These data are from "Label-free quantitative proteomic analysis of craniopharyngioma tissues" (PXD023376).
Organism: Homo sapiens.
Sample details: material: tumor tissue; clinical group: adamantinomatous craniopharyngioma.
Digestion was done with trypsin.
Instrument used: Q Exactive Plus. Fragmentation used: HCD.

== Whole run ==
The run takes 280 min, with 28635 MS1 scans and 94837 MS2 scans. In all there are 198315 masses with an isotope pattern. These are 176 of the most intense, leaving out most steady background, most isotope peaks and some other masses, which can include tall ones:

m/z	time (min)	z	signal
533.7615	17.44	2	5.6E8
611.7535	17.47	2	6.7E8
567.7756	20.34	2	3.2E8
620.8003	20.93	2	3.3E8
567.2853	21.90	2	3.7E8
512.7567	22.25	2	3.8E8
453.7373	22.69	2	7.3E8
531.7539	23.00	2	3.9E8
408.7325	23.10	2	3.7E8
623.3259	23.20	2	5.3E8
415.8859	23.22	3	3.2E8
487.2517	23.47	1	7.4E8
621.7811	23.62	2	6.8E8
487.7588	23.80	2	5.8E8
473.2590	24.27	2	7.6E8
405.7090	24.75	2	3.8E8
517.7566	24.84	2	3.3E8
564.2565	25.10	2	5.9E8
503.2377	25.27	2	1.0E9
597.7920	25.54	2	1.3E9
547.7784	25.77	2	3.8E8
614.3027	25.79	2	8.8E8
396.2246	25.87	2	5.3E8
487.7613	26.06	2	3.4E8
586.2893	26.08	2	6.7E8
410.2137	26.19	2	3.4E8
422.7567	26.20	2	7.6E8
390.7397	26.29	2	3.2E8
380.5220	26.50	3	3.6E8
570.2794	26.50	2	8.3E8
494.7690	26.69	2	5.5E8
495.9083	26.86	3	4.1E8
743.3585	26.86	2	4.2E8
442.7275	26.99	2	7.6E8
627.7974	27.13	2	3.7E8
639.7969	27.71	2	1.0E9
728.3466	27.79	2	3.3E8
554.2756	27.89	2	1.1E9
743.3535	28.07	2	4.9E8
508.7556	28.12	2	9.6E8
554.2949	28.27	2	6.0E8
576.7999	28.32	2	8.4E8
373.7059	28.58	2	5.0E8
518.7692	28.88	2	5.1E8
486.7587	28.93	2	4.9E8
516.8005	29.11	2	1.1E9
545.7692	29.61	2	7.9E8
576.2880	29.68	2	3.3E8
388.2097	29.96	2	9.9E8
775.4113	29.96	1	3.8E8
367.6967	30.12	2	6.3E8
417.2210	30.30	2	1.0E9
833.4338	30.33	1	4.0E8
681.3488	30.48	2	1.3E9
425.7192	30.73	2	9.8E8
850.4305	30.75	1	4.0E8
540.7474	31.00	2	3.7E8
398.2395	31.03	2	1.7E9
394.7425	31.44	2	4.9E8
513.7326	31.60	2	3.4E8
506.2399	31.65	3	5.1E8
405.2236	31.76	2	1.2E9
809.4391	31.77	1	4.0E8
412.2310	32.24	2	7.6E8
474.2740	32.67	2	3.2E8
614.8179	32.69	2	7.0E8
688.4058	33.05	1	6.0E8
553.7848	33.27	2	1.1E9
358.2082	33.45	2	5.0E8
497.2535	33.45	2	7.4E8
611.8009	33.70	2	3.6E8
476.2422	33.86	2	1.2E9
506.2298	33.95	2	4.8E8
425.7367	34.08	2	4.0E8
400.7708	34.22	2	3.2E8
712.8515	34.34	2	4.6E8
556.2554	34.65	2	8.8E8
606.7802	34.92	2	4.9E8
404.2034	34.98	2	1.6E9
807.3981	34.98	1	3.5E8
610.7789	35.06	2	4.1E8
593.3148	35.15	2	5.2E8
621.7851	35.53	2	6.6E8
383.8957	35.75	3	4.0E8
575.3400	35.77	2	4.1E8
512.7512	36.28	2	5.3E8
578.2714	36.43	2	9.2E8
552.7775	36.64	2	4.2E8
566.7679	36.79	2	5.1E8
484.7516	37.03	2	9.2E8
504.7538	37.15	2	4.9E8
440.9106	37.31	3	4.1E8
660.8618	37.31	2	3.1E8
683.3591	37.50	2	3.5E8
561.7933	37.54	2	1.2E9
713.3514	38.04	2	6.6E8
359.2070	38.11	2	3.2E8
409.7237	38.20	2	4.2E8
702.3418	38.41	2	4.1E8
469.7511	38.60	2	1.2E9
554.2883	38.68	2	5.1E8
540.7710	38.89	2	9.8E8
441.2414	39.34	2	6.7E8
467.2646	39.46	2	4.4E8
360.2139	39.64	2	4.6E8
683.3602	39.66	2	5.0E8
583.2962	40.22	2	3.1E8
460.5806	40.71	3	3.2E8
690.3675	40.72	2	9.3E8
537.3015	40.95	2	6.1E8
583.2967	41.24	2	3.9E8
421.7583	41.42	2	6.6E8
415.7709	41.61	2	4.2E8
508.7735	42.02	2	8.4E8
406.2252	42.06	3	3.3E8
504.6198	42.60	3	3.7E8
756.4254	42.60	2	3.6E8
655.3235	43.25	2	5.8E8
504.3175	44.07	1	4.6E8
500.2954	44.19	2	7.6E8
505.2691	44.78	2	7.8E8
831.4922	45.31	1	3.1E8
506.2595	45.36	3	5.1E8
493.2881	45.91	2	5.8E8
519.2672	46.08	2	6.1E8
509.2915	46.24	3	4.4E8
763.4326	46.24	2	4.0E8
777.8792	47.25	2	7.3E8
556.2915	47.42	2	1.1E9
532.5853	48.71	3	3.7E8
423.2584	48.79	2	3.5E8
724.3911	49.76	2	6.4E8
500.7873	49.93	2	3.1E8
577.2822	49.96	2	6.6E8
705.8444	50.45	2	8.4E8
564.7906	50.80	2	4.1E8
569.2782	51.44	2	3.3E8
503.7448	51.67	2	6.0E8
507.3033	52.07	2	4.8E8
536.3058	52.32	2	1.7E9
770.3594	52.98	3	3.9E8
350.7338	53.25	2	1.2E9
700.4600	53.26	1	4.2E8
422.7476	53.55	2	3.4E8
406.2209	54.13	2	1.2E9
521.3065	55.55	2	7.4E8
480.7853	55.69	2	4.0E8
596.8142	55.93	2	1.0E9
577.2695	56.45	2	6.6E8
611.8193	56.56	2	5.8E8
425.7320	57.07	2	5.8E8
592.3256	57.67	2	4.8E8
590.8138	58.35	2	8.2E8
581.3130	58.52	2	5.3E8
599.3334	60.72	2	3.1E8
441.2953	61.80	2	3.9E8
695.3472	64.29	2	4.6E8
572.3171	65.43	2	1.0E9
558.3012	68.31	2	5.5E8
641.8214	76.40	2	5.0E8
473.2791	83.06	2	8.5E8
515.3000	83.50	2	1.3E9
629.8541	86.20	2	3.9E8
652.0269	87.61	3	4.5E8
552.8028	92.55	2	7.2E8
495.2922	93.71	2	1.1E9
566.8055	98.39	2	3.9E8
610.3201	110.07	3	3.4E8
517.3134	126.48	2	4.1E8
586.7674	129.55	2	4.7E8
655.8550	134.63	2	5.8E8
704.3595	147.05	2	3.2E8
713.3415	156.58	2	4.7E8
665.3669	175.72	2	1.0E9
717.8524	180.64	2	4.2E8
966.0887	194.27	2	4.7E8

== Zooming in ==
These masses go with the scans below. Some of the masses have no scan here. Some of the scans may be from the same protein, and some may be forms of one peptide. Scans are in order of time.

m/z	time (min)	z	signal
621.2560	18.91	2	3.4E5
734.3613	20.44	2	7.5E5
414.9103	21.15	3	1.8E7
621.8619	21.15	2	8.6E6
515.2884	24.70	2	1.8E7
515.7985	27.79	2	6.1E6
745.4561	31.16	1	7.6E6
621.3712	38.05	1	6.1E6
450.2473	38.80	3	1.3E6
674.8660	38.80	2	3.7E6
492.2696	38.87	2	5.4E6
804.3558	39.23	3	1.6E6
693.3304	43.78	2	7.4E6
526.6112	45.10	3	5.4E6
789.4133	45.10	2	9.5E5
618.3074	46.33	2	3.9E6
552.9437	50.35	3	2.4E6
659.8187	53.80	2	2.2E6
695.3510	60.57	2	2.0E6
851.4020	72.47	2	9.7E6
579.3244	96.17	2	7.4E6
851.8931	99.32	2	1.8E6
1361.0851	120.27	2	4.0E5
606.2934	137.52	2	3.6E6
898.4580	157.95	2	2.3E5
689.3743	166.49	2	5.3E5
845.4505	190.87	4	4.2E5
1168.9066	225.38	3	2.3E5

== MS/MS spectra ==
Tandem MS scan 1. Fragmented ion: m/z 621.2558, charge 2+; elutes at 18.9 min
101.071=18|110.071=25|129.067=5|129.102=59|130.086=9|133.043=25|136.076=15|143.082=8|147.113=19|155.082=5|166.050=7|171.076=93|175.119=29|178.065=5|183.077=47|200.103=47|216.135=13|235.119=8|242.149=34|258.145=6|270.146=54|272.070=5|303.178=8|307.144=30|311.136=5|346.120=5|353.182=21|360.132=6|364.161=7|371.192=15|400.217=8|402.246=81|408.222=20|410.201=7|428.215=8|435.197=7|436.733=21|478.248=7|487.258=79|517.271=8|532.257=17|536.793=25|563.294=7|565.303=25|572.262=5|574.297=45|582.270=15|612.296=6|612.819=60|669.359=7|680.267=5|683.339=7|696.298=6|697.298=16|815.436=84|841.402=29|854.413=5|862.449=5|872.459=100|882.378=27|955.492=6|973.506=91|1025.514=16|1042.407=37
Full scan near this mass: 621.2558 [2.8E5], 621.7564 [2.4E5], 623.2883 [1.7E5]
Marked peaks: {"147.113": "y1", "307.144": "y2", "582.270": "y4", "697.298": "y5", "882.378": "y7", "1042.407": "y8", "200.103": "b2", "360.132": "b3", "129.102": "y1-18", "130.086": "y1-17", "680.267": "y5-17", "183.077": "b2-17", "101.071": "immonium Q", "133.043": "immonium C(cam)"}
Candidates: {"AQC[+57.0215]GQDFQC[+57.0215]K": 0.99}
Source protein: Complement component C8 alpha chain (C8A, P07357)

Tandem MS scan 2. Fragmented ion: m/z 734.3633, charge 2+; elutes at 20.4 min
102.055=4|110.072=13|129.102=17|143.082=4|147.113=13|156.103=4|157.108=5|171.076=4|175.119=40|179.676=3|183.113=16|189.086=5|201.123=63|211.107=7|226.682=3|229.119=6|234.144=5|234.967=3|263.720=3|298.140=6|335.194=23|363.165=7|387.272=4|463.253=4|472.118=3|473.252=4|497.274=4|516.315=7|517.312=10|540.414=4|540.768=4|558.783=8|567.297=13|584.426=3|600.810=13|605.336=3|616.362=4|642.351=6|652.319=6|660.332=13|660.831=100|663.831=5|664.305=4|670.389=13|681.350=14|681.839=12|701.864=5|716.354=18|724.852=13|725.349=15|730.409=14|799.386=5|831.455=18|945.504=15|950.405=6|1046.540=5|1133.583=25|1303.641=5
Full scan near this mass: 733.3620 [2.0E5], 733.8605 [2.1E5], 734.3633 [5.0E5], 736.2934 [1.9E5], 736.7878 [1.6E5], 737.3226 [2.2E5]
Marked peaks: nothing assigned
Candidates: not identified

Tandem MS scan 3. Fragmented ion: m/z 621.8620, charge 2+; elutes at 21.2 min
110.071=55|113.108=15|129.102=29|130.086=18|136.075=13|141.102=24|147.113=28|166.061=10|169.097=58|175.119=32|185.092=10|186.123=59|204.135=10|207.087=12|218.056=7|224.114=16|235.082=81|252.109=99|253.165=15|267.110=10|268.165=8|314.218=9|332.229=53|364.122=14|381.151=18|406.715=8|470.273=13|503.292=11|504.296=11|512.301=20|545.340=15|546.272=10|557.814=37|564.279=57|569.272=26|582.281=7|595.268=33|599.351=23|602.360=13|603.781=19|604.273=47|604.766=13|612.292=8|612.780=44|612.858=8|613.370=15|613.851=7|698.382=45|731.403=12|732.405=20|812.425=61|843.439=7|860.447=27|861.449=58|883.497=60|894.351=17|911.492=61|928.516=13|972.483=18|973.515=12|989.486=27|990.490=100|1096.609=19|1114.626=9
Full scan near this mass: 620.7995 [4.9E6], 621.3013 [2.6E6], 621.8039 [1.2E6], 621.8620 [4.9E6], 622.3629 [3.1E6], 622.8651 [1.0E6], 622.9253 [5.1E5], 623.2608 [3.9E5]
Marked peaks: {"147.113": "y1", "332.229": "y2", "545.340": "y4", "470.273": "b4", "698.382": "b6", "812.425": "b7", "406.715": "b7^2", "911.492": "b8", "1096.609": "b9", "129.102": "y1-18", "130.086": "y1-17", "314.218": "y2-18", "253.165": "b2-17", "883.497": "a8", "612.858": "prec-18^2"}
Candidates: {"LRAEIDNVK[+57.0215]K": 0.90}
Source protein: Keratin, type II cytoskeletal 5 (KRT5, P13647) (or a close relative)

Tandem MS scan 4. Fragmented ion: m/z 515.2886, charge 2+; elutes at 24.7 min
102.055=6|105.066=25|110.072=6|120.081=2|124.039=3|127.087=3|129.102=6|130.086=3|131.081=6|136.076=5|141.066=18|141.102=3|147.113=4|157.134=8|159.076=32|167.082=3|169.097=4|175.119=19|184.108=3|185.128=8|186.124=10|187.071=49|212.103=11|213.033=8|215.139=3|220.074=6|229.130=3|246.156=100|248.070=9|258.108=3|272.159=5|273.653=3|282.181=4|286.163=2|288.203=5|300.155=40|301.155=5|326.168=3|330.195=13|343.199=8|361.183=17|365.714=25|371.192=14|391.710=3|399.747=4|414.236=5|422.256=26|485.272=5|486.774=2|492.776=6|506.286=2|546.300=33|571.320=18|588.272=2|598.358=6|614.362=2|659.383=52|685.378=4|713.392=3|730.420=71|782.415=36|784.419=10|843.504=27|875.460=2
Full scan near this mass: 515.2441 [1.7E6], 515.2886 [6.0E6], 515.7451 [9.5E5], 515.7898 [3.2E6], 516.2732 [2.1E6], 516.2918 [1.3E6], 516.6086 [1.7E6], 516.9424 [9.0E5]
Marked peaks: {"175.119": "y1", "246.156": "y2", "361.183": "y3", "546.300": "y4", "273.653": "y4^2", "659.383": "y5", "330.195": "y5^2", "730.420": "y6", "365.714": "y6^2", "843.504": "y7", "422.256": "y7^2", "486.774": "y8^2", "187.071": "b2", "300.155": "b3", "371.192": "b4", "784.419": "b7", "229.130": "y2-17", "713.392": "y6-17", "159.076": "a2", "272.159": "a3", "343.199": "a4", "506.286": "prec-18^2", "157.134": "internal LA-28", "185.128": "internal LA", "414.236": "internal LK[+57.0215]D", "485.272": "internal ALK[+57.0215]D", "102.055": "immonium E"}
Candidates: {"GELALK[+57.0215]DAR": 0.75}
Source protein: Keratin, type II cytoskeletal 5 (KRT5, P13647) (or a close relative), if the peptide is right

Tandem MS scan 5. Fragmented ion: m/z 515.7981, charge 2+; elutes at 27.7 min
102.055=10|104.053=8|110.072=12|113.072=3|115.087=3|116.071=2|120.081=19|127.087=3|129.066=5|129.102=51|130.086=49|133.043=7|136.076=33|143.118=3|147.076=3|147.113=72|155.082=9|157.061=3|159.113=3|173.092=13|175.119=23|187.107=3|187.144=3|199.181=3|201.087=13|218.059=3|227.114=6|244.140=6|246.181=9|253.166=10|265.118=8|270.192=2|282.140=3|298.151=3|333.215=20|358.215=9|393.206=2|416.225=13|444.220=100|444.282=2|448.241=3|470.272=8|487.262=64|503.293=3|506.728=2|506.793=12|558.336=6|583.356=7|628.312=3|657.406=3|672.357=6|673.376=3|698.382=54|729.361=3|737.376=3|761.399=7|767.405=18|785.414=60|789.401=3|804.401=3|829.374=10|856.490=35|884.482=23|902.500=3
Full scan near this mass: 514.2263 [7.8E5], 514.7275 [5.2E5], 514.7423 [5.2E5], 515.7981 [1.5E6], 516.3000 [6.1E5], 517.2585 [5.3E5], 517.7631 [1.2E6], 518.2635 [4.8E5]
Marked peaks: {"147.113": "y1", "246.181": "y2", "333.215": "y3", "448.241": "y4", "761.399": "y7", "270.192": "b2", "470.272": "b4", "583.356": "b5", "698.382": "b6", "785.414": "b7", "884.482": "b8", "129.102": "y1-18", "130.086": "y1-17", "672.357": "y6-18", "253.166": "b2-17", "767.405": "b7-18", "856.490": "a8", "506.793": "prec-18^2", "159.113": "internal SV-28", "173.092": "internal AE-28", "187.107": "internal SV", "201.087": "internal AE", "102.055": "immonium E"}
Candidates: {"LRAEIDSVK": 0.99}
Source protein: Keratin, type II cytoskeletal 75 (KRT75, O95678) (or a close relative)

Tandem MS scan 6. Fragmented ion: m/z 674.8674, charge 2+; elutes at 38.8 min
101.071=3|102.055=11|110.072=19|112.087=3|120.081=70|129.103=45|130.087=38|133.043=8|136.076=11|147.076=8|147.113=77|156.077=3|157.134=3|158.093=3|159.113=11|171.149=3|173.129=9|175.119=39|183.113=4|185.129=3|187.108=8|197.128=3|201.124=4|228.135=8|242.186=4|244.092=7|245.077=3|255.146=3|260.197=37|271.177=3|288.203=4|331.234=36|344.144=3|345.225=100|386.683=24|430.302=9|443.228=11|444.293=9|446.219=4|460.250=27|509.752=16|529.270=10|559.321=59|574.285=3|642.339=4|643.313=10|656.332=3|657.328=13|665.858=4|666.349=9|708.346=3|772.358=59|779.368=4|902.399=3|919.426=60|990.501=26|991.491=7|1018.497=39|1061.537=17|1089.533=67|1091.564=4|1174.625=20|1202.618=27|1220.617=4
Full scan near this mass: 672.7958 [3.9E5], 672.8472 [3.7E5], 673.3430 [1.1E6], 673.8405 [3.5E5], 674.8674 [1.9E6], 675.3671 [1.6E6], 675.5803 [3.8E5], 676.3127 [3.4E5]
Marked peaks: {"147.113": "y1", "260.197": "y2", "331.234": "y3", "430.302": "y4", "1091.564": "y10", "529.270": "b5", "643.313": "b6", "772.358": "b7", "386.683": "b7^2", "919.426": "b8", "1018.497": "b9", "509.752": "b9^2", "1089.533": "b10", "1202.618": "b11", "129.103": "y1-18", "130.087": "y1-17", "242.186": "y2-18", "902.399": "b8-17", "990.501": "a9", "1061.537": "a10", "1174.625": "a11", "665.858": "prec-18^2", "666.349": "prec-17^2", "157.134": "internal AL-28", "185.129": "internal AL", "244.092": "internal EN", "102.055": "immonium E", "112.087": "immonium R-17", "120.081": "immonium F"}
Candidates: {"RTAAENEFVALK": 0.99}
Source protein: Keratin, type II cytoskeletal 75 (KRT75, O95678) (or a close relative)

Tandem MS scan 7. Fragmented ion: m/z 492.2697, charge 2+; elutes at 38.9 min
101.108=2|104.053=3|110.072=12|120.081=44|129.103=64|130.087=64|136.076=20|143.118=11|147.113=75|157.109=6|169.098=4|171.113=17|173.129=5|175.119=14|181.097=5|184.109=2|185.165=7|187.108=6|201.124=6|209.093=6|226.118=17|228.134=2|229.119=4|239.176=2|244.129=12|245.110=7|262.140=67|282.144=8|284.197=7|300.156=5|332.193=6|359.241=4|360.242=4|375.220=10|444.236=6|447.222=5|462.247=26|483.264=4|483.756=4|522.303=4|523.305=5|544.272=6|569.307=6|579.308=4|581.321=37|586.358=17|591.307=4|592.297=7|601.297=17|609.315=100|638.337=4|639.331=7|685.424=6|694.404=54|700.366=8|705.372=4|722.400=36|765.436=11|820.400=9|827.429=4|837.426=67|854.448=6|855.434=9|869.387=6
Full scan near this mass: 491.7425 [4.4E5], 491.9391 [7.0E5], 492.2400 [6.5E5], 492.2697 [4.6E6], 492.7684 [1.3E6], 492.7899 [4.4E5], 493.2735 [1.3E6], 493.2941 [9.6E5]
Marked peaks: {"147.113": "y1", "262.140": "y2", "375.220": "y3", "462.247": "y4", "591.307": "y5", "827.429": "y7", "609.315": "b5", "722.400": "b6", "837.426": "b7", "129.103": "y1-18", "130.087": "y1-17", "244.129": "y2-18", "245.110": "y2-17", "705.372": "b6-17", "820.400": "b7-17", "581.321": "a5", "694.404": "a6", "483.264": "prec-18^2", "483.756": "prec-17^2", "173.129": "internal SI-28", "201.124": "internal SI", "229.119": "internal VE", "101.108": "immonium K", "110.072": "immonium H"}
Candidates: {"RHVESIDK": 0.99}
Source protein: Leucine-rich repeat-containing protein 1 (LRRC1, Q9BTT6)

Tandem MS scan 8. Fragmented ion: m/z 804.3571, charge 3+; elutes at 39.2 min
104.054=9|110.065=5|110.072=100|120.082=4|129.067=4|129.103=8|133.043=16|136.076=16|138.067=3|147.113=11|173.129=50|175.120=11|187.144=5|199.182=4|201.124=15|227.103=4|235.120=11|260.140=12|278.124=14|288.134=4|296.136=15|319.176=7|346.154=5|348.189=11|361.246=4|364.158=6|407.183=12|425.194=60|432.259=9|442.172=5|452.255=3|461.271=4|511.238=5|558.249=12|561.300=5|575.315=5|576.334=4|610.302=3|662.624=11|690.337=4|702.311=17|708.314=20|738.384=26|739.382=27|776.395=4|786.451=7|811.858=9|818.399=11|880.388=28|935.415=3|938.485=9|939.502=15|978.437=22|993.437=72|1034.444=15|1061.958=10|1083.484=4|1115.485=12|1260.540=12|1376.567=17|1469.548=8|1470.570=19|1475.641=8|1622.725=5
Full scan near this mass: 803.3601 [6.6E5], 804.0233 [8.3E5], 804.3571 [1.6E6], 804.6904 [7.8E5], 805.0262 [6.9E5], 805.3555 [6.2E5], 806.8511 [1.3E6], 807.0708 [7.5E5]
Marked peaks: nothing assigned
Candidates: not identified

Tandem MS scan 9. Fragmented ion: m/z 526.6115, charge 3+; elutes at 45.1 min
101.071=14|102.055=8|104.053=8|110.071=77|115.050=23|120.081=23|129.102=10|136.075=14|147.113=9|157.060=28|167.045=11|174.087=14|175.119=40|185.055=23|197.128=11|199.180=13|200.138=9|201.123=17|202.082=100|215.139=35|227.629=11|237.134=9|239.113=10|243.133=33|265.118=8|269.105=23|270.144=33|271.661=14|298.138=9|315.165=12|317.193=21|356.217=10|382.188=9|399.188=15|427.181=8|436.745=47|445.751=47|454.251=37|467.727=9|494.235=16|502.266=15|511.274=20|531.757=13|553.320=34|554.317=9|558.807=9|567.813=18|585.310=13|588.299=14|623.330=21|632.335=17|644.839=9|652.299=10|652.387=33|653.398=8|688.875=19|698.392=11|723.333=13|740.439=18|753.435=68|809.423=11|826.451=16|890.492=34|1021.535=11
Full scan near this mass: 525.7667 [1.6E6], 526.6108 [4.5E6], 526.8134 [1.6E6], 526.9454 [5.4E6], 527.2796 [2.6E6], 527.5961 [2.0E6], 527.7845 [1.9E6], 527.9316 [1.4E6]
Marked peaks: {"175.119": "y1", "317.193": "y3", "454.251": "y4", "227.629": "y4^2", "553.320": "y5", "652.387": "y6", "753.435": "y7", "890.492": "y8", "445.751": "y8^2", "1021.535": "y9", "511.274": "y9^2", "567.813": "y10^2", "632.335": "y11^2", "688.875": "y12^2", "202.082": "b2", "315.165": "b3", "436.745": "y8-18^2", "502.266": "y9-18^2", "558.807": "y10-18^2", "623.330": "y11-18^2", "185.055": "b2-17", "298.138": "b3-17", "427.181": "b4-17", "174.087": "a2", "201.123": "internal TV", "215.139": "internal LE-28", "237.134": "internal VH", "239.113": "internal HT", "243.133": "internal LE", "269.105": "internal MH", "356.217": "internal LEL", "382.188": "internal LMH", "102.055": "immonium E", "104.053": "immonium M", "110.071": "immonium H"}
Candidates: {"SNLELMHTVVHAAR": 0.99}
Source protein: Protein Wnt-11 (WNT11, O96014)

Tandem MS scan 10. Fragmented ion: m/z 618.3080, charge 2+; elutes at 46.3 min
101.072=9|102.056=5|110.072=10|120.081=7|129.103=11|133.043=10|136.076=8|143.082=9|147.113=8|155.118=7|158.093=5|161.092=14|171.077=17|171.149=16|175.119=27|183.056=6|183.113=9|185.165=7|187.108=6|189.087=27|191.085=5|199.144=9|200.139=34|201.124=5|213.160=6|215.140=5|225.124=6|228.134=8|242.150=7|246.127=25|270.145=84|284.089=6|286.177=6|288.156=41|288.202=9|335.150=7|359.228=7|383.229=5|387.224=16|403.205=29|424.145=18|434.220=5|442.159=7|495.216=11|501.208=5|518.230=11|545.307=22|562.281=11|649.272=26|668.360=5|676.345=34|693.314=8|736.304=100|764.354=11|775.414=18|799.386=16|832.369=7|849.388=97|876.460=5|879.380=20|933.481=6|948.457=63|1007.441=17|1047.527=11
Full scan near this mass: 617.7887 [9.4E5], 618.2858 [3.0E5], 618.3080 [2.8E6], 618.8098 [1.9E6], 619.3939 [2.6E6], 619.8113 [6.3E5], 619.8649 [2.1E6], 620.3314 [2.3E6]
Marked peaks: {"175.119": "y1", "403.205": "y3", "518.230": "y4", "649.272": "y5", "736.304": "y6", "849.388": "y7", "948.457": "y8", "1047.527": "y9", "189.087": "b2", "288.156": "b3", "387.224": "b4", "158.093": "y1-17", "501.208": "y4-17", "832.369": "y7-17", "171.077": "b2-18", "270.145": "b3-18", "161.092": "a2", "359.228": "a4", "171.149": "internal VV-28", "183.113": "internal LS-18", "185.165": "internal VL-28", "187.108": "internal SV", "199.144": "internal VV", "201.124": "internal LS", "213.160": "internal VL", "286.177": "internal SVV"}
Candidates: {"TSVVLSMDNNR": 0.99}
Source protein: Keratin, type II cytoskeletal 5 (KRT5, P13647) (or a close relative)

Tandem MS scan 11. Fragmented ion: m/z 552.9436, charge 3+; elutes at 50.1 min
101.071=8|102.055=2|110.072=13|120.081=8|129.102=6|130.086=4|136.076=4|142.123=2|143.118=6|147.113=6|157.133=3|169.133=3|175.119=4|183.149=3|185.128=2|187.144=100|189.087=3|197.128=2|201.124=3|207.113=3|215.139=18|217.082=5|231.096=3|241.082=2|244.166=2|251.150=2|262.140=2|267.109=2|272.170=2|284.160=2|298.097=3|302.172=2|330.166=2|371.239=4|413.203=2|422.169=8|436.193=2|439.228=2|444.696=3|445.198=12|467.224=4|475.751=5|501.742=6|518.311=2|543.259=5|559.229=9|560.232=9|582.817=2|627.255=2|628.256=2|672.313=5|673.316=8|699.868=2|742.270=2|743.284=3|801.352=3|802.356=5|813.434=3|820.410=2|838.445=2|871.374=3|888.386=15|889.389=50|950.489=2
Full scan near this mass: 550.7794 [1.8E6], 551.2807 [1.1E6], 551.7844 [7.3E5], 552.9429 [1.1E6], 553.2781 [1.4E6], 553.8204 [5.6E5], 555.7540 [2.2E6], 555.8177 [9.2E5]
Marked peaks: {"175.119": "y1", "371.239": "y3", "518.311": "y4", "813.434": "y7", "950.489": "y8", "475.751": "y8^2", "582.817": "y10^2", "699.868": "y12^2", "241.082": "b2-18", "102.055": "a1", "231.096": "a2", "110.072": "immonium H", "120.081": "immonium F"}
Candidates: {"EESFTIHGTHFPVR": 0.90}
Source protein: Laminin subunit alpha-2 (LAMA2, P24043)

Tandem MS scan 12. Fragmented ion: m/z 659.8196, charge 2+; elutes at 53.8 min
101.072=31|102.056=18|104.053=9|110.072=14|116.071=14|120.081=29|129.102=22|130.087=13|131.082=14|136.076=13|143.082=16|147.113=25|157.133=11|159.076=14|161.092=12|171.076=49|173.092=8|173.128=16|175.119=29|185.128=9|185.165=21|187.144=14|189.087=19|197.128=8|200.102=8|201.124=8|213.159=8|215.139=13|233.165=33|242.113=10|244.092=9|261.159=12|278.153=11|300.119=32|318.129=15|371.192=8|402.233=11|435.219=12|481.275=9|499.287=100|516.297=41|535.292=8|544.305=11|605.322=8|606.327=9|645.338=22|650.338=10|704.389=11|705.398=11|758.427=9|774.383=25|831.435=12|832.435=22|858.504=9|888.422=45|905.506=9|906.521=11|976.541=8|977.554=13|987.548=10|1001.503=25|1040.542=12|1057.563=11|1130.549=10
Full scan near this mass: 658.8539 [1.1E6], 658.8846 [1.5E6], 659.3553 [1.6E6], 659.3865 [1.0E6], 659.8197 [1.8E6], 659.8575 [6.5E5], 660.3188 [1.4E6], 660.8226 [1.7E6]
Marked peaks: {"175.119": "y1", "516.297": "y4", "645.338": "y5", "774.383": "y6", "888.422": "y7", "1001.503": "y8", "1130.549": "y9", "189.087": "b2", "318.129": "b3", "171.076": "b2-18", "300.119": "b3-18", "161.092": "a2", "102.056": "immonium E", "104.053": "immonium M"}
Candidates: {"STELNEEPLMR": 0.99}
Source protein: Collagen alpha-3(VI) chain (COL6A3, P12111)

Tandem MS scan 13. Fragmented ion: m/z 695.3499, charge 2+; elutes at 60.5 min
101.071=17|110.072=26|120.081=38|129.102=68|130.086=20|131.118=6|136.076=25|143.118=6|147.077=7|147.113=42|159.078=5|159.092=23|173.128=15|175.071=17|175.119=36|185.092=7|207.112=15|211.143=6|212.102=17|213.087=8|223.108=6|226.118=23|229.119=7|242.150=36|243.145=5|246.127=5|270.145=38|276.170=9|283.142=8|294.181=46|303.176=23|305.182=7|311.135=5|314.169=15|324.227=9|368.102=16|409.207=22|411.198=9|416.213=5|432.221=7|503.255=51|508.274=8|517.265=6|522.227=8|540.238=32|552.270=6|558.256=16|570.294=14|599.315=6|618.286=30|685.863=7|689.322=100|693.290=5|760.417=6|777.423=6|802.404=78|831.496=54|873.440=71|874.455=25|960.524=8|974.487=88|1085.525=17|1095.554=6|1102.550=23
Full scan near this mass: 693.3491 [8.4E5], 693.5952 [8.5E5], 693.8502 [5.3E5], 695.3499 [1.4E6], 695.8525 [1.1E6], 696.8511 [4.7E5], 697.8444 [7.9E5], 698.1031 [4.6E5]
Marked peaks: {"175.119": "y1", "303.176": "y2", "432.221": "y3", "503.255": "y4", "618.286": "y5", "689.322": "y6", "802.404": "y7", "873.440": "y8", "974.487": "y9", "1102.550": "y10", "175.071": "b2", "416.213": "b4", "517.265": "b5", "1085.525": "y10-17", "599.315": "y11-18^2", "270.145": "b3-18", "570.294": "b6-18", "147.077": "a2", "242.150": "internal LQ", "101.071": "immonium Q"}
Candidates: {"SSLQTAIADAEQR": 0.99}
Source protein: Keratin, type II cytoskeletal 75 (KRT75, O95678) (or a close relative)

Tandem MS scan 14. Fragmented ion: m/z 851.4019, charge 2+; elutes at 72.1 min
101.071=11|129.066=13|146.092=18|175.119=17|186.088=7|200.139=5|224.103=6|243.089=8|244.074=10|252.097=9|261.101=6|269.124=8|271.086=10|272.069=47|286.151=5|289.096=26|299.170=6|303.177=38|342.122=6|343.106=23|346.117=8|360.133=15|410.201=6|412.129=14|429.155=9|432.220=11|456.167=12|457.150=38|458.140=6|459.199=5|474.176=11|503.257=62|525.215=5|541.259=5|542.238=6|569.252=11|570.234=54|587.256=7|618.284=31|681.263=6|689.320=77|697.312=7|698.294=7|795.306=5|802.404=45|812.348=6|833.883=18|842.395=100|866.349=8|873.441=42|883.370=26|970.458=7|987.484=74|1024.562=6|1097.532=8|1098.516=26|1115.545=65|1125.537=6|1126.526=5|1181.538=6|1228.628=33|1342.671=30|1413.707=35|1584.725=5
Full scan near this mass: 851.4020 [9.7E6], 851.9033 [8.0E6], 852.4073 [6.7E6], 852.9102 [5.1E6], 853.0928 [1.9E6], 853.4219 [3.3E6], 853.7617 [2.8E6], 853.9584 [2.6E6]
Marked peaks: {"175.119": "y1", "303.177": "y2", "432.220": "y3", "503.257": "y4", "618.284": "y5", "689.320": "y6", "802.404": "y7", "873.441": "y8", "987.484": "y9", "1115.545": "y10", "1228.628": "y11", "1342.671": "y12", "1413.707": "y13", "289.096": "b2", "360.133": "b3", "474.176": "b4", "587.256": "b5", "286.151": "y2-17", "970.458": "y9-17", "1097.532": "y10-18", "1098.516": "y10-17", "271.086": "b2-18", "272.069": "b2-17", "342.122": "b3-18", "343.106": "b3-17", "456.167": "b4-18", "457.150": "b4-17", "569.252": "b5-18", "570.234": "b5-17", "697.312": "b6-18", "698.294": "b6-17", "883.370": "b8-17", "1181.538": "b11-18", "101.071": "a1", "261.101": "a2", "842.395": "prec-18^2", "186.088": "internal AN", "299.170": "internal ANL", "346.117": "internal C[+57.0215]AN", "459.199": "internal C[+57.0215]ANL"}
Candidates: {"QC[+57.0215]ANLQNAIADAEQR": 0.99}
Source protein: Keratin, type II cytoskeletal 5 (KRT5, P13647) (or a close relative)

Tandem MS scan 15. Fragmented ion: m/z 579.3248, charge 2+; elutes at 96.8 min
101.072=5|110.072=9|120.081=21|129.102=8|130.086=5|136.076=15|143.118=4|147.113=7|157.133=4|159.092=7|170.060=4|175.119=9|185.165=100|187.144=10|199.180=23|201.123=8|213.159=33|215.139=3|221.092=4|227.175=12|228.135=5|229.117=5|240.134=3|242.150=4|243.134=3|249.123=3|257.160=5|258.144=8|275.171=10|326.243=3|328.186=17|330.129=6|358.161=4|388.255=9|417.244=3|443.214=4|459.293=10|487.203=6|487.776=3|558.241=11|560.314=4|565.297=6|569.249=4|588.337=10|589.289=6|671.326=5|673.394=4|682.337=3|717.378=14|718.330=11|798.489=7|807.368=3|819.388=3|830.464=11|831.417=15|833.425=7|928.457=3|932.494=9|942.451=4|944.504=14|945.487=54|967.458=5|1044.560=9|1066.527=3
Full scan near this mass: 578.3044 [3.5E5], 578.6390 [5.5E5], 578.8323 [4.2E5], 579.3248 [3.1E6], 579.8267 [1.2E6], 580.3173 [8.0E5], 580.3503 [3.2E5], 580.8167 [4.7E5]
Marked peaks: {"147.113": "y1", "275.171": "y2", "388.255": "y3", "459.293": "y4", "588.337": "y5", "717.378": "y6", "830.464": "y7", "945.487": "y8", "1044.560": "y9", "213.159": "b2", "328.186": "b3", "129.102": "y1-18", "130.086": "y1-17", "257.160": "y2-18", "258.144": "y2-17", "928.457": "y8-17", "185.165": "a2", "201.123": "internal DL-28", "215.139": "internal LE-28", "229.117": "internal DL", "242.150": "internal LQ", "243.134": "internal LE", "330.129": "internal EEA", "358.161": "internal DLE", "443.214": "internal LEEA", "487.203": "internal DLEE", "101.072": "immonium Q"}
Candidates: {"LVDLEEALQK": 0.99}
Source protein: Keratin, type II cytoskeletal 75 (KRT75, O95678) (or a close relative)

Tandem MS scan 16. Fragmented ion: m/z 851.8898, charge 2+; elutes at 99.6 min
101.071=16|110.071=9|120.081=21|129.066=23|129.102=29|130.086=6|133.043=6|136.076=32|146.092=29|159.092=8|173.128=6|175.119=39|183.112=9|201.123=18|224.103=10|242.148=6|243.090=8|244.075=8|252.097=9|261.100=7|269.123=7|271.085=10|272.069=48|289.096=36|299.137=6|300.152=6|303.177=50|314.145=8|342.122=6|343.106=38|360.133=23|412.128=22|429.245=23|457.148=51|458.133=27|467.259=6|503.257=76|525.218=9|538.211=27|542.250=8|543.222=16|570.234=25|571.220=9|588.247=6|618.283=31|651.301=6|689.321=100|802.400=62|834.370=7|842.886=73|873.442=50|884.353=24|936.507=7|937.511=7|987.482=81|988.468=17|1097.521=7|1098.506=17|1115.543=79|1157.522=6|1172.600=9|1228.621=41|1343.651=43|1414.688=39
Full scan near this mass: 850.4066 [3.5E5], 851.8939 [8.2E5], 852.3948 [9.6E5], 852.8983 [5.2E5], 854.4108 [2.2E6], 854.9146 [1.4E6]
Against scan 14, the neutral mass is about 0.98 Da heavier. Recurring here: that scan's y4, y5, y6, y7, y8, y9, y10 and y11. Shifted by that mass: scan 14's b5 to 588.247, y12 to 1343.651, y13 to 1414.688.
Marked peaks: {"175.119": "y1", "303.177": "y2", "503.257": "y4", "618.283": "y5", "689.321": "y6", "802.400": "y7", "873.442": "y8", "987.482": "y9", "1115.543": "y10", "1228.621": "y11", "1343.651": "y12", "1414.688": "y13", "289.096": "b2", "360.133": "b3", "588.247": "b5", "1098.506": "y10-17", "271.085": "b2-18", "272.069": "b2-17", "342.122": "b3-18", "343.106": "b3-17", "457.148": "b4-18", "458.133": "b4-17", "570.234": "b5-18", "571.220": "b5-17", "884.353": "b8-17", "101.071": "a1", "261.100": "a2", "842.886": "prec-18^2", "242.148": "internal LQ", "300.152": "internal AN[+0.9840]L", "314.145": "internal QNA", "133.043": "immonium C(cam)"}
Candidates: {"QC[+57.0215]AN[+0.9840]LQNAIADAEQR": 0.99}
Source protein: Keratin, type II cytoskeletal 5 (KRT5, P13647) (or a close relative)

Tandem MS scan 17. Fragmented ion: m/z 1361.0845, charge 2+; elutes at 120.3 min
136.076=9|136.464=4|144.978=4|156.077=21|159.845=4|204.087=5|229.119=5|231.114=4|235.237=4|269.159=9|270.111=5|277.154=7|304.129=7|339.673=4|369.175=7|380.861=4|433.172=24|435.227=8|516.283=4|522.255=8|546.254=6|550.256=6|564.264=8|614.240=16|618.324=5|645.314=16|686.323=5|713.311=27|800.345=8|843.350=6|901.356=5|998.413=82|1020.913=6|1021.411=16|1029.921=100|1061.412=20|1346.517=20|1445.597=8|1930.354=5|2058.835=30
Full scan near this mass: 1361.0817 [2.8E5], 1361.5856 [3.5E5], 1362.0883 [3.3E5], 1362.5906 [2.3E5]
Marked peaks: {"546.254": "y4", "277.154": "b2", "136.076": "immonium Y"}
Candidates: {"IYPVLGTYWDNC[+57.0215]N[+0.9840]RC[+57.0215]TC[+57.0215]QENR via the M+1 peak": 0.30, "IYPVLGTYWDN[+0.9840]C[+57.0215]NRC[+57.0215]TC[+57.0215]QENR via the M+1 peak": 0.20, "IYPVLGTYWDNC[+57.0215]NRC[+57.0215]TC[+57.0215]QENR via the M+2 peak": 0.05}
A deamidated peptide is hard to tell from a heavier isotope of the unmodified one.
Source protein: Tubulointerstitial nephritis antigen-like (TINAGL1, Q9GZM7), if the peptide is right

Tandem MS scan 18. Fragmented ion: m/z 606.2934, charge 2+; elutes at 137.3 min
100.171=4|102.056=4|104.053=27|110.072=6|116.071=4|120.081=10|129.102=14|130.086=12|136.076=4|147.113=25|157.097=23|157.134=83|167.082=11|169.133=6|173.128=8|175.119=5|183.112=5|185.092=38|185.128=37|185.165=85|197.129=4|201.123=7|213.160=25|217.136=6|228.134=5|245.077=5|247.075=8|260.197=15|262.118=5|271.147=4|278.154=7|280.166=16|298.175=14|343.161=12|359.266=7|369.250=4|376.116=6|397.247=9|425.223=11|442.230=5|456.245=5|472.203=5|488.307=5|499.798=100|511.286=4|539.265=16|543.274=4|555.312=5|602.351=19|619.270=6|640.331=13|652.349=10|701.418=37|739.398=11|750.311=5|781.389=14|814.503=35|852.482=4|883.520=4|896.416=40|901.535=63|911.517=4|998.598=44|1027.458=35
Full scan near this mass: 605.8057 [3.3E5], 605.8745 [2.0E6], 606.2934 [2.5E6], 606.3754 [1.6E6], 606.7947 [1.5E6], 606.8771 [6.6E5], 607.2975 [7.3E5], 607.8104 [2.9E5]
Marked peaks: {"147.113": "y1", "278.154": "y2", "425.223": "y3", "539.265": "y4", "652.349": "y5", "781.389": "y6", "896.416": "y7", "1027.458": "y8", "185.128": "b2", "129.102": "y1-18", "130.086": "y1-17", "157.134": "a2", "376.116": "internal MDE", "472.203": "internal DEIN", "102.056": "immonium E", "104.053": "immonium M", "120.081": "immonium F"}
Candidates: {"ALMDEINFMK": 0.99}
Source protein: Keratin, type II cytoskeletal 5 (KRT5, P13647) (or a close relative)

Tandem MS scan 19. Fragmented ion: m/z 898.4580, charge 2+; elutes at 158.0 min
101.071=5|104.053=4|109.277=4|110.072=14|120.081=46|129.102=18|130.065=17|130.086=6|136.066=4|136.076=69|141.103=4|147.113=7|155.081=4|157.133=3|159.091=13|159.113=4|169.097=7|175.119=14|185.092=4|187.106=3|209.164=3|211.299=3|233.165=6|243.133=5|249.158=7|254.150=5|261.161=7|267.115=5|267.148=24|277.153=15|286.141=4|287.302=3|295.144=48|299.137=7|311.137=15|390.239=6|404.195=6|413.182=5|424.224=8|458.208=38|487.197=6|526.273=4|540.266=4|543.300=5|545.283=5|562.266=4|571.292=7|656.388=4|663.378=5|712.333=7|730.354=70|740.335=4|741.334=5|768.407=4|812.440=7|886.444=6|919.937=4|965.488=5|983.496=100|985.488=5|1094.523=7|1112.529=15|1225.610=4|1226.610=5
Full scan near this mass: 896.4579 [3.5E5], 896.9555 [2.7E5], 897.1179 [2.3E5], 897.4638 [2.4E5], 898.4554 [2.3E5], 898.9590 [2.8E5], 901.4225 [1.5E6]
Marked peaks: {"147.113": "y1", "404.195": "y3", "562.266": "y5", "730.354": "y7", "886.444": "y9", "983.496": "y10", "1112.529": "y11", "1225.610": "y12", "295.144": "b2", "458.208": "b3", "571.292": "b4", "129.102": "y1-18", "130.086": "y1-17", "712.333": "y7-18", "965.488": "y10-18", "1094.523": "y11-18", "267.148": "a2", "543.300": "a4", "141.103": "internal PA-28", "155.081": "internal PG", "169.097": "internal PA", "243.133": "internal LE", "249.158": "internal YL-28", "254.150": "internal PGV", "277.153": "internal YL", "311.137": "internal FY", "390.239": "internal YLL", "424.224": "internal FYL", "487.197": "internal PAGTC[+57.0215]", "120.081": "immonium F", "136.076": "immonium Y", "1226.610": "y12 M+1"}
Candidates: {"FFYLLEPGVPAGTC[+57.0215]PK": 0.99}
Source protein: Suppressor of tumorigenicity 14 protein (ST14, Q9Y5Y6)

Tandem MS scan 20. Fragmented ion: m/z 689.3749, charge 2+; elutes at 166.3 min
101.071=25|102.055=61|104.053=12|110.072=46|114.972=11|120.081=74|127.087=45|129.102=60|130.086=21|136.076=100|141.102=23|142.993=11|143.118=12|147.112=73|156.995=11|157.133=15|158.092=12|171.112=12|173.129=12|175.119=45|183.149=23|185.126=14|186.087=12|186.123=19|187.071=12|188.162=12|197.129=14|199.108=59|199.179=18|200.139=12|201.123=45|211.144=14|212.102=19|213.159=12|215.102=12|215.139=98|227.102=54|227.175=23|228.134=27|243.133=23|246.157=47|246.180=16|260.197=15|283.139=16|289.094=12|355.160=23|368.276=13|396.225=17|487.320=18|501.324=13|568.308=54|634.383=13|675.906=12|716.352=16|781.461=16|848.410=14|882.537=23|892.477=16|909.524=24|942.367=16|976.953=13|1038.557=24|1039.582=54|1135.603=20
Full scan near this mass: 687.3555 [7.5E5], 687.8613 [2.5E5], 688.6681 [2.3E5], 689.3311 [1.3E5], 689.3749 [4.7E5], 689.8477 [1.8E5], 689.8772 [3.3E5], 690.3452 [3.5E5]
Marked peaks: {"147.112": "y1", "246.180": "y2", "487.320": "y4", "634.383": "y5", "781.461": "y6", "909.524": "y7", "1038.557": "y8", "1135.603": "y9", "568.308": "y9^2", "243.133": "b2", "129.102": "y1-18", "130.086": "y1-17", "892.477": "y7-17", "102.055": "a1", "215.139": "a2", "355.160": "internal PEQ", "101.071": "immonium Q", "120.081": "immonium F"}
Candidates: {"ELPEQFFQLVK": 0.99}
Source protein: Leucine-rich repeat-containing protein 1 (LRRC1, Q9BTT6)

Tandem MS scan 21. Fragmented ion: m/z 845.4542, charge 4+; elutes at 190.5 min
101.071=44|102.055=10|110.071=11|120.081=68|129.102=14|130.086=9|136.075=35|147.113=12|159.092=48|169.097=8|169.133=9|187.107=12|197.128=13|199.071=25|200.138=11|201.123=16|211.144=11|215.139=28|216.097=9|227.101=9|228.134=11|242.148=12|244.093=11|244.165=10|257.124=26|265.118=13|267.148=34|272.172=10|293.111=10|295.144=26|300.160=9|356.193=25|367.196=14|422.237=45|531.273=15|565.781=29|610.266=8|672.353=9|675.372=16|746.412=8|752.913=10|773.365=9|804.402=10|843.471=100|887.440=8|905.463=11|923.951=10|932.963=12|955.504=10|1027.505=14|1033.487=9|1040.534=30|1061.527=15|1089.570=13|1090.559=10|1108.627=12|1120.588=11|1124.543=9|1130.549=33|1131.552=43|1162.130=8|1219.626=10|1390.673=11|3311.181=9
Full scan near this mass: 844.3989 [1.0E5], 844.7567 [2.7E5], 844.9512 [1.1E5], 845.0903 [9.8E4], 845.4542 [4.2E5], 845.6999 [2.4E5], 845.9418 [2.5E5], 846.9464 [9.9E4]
Marked peaks: {"147.113": "y1", "367.196": "y6^2", "804.402": "y7", "905.463": "y8", "215.139": "b2", "531.273": "b5", "1131.552": "b11", "129.102": "y1-18", "130.086": "y1-17", "887.440": "y8-18", "843.471": "y15-18^2", "197.128": "b2-18", "101.071": "immonium Q", "102.055": "immonium E"}
Candidates: {"LTSTQGSLVEDESLIVVLSNTKRTAEEVTQK via the M+3 peak": 0.55}
Source protein: Dynein axonemal heavy chain 5 (DNAH5, Q8TE73), if the peptide is right

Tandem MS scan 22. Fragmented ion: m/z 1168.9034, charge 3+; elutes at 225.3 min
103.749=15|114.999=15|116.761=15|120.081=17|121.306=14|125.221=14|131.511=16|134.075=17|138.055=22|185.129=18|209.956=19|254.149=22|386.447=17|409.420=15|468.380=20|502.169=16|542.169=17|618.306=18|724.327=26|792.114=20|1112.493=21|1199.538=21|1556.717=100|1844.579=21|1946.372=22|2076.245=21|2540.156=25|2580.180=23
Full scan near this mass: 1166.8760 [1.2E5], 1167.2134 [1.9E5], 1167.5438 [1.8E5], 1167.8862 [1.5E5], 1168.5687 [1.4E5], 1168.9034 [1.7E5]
Marked peaks: {"724.327": "y6", "1112.493": "y9", "1199.538": "y10", "1556.717": "y13", "120.081": "immonium F"}
Candidates: {"LIHGGQMLN[+0.9840]GLAGPTVMNAAPFLSTTWFSADER via the M+1 peak": 0.45, "LIHGGQMLNGLAGPTVMN[+0.9840]AAPFLSTTWFSADER via the M+1 peak": 0.10}
Source protein: Solute carrier family 49 member 4 (SLC49A4, Q96SL1), if the peptide is right

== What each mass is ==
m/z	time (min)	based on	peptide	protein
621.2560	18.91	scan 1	AQC[+57.0215]GQDFQC[+57.0215]K	C8A
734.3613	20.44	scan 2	unlabelled	-
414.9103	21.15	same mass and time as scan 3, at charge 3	LRAEIDNVK[+57.0215]K	KRT5 (or a close relative)
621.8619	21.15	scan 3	LRAEIDNVK[+57.0215]K	KRT5 (or a close relative)
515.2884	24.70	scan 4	GELALK[+57.0215]DAR (uncertain)	KRT5 (or a close relative), if the peptide is right
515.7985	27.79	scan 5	LRAEIDSVK	KRT75 (or a close relative)
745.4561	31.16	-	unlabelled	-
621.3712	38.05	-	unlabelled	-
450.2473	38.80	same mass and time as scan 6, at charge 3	RTAAENEFVALK	KRT75 (or a close relative)
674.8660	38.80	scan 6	RTAAENEFVALK	KRT75 (or a close relative)
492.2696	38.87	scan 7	RHVESIDK	LRRC1
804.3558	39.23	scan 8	unlabelled	-
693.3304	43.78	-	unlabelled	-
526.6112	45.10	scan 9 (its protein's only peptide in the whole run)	SNLELMHTVVHAAR	WNT11 (rests on one peptide)
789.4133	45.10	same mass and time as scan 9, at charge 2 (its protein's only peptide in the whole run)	SNLELMHTVVHAAR	WNT11 (rests on one peptide)
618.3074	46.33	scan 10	TSVVLSMDNNR	KRT5 (or a close relative)
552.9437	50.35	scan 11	EESFTIHGTHFPVR	LAMA2
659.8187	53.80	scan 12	STELNEEPLMR	COL6A3
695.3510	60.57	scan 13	SSLQTAIADAEQR	KRT75 (or a close relative)
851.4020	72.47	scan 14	QC[+57.0215]ANLQNAIADAEQR	KRT5 (or a close relative)
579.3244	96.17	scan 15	LVDLEEALQK	KRT75 (or a close relative)
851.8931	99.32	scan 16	QC[+57.0215]AN[+0.9840]LQNAIADAEQR	KRT5 (or a close relative)
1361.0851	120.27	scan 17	IYPVLGTYWDNC[+57.0215]N[+0.9840]RC[+57.0215]TC[+57.0215]QENR via the M+1 peak (only a guess)	TINAGL1, if the peptide is right
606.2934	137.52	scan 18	ALMDEINFMK	KRT5 (or a close relative)
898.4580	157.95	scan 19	FFYLLEPGVPAGTC[+57.0215]PK	ST14
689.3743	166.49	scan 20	ELPEQFFQLVK	LRRC1
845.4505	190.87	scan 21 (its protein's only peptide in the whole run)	LTSTQGSLVEDESLIVVLSNTKRTAEEVTQK via the M+3 peak (uncertain)	DNAH5, if the peptide is right (rests on one peptide)
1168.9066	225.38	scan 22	LIHGGQMLN[+0.9840]GLAGPTVMNAAPFLSTTWFSADER via the M+1 peak (only a guess)	SLC49A4, if the peptide is right

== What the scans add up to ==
- Scans 3, 10, 14, 16 and 18: 4 peptides of Keratin, type II cytoskeletal 5 (KRT5, P13647). These scans cover residues 295-304, 321-331 and 396-420 of its 590 residues. 1 of the peptides could also come from a close relative. Scan 4 may belong here too.
- Scans 5, 6, 13 and 15: 4 peptides of Keratin, type II cytoskeletal 75 (KRT75, O95678). These scans cover residues 246-257, 377-385, 389-401 and 413-422 of its 551 residues.
- Scans 7 and 20: 2 peptides of Leucine-rich repeat-containing protein 1 (LRRC1, Q9BTT6). These scans cover residues 12-19 and 50-60 of its 524 residues.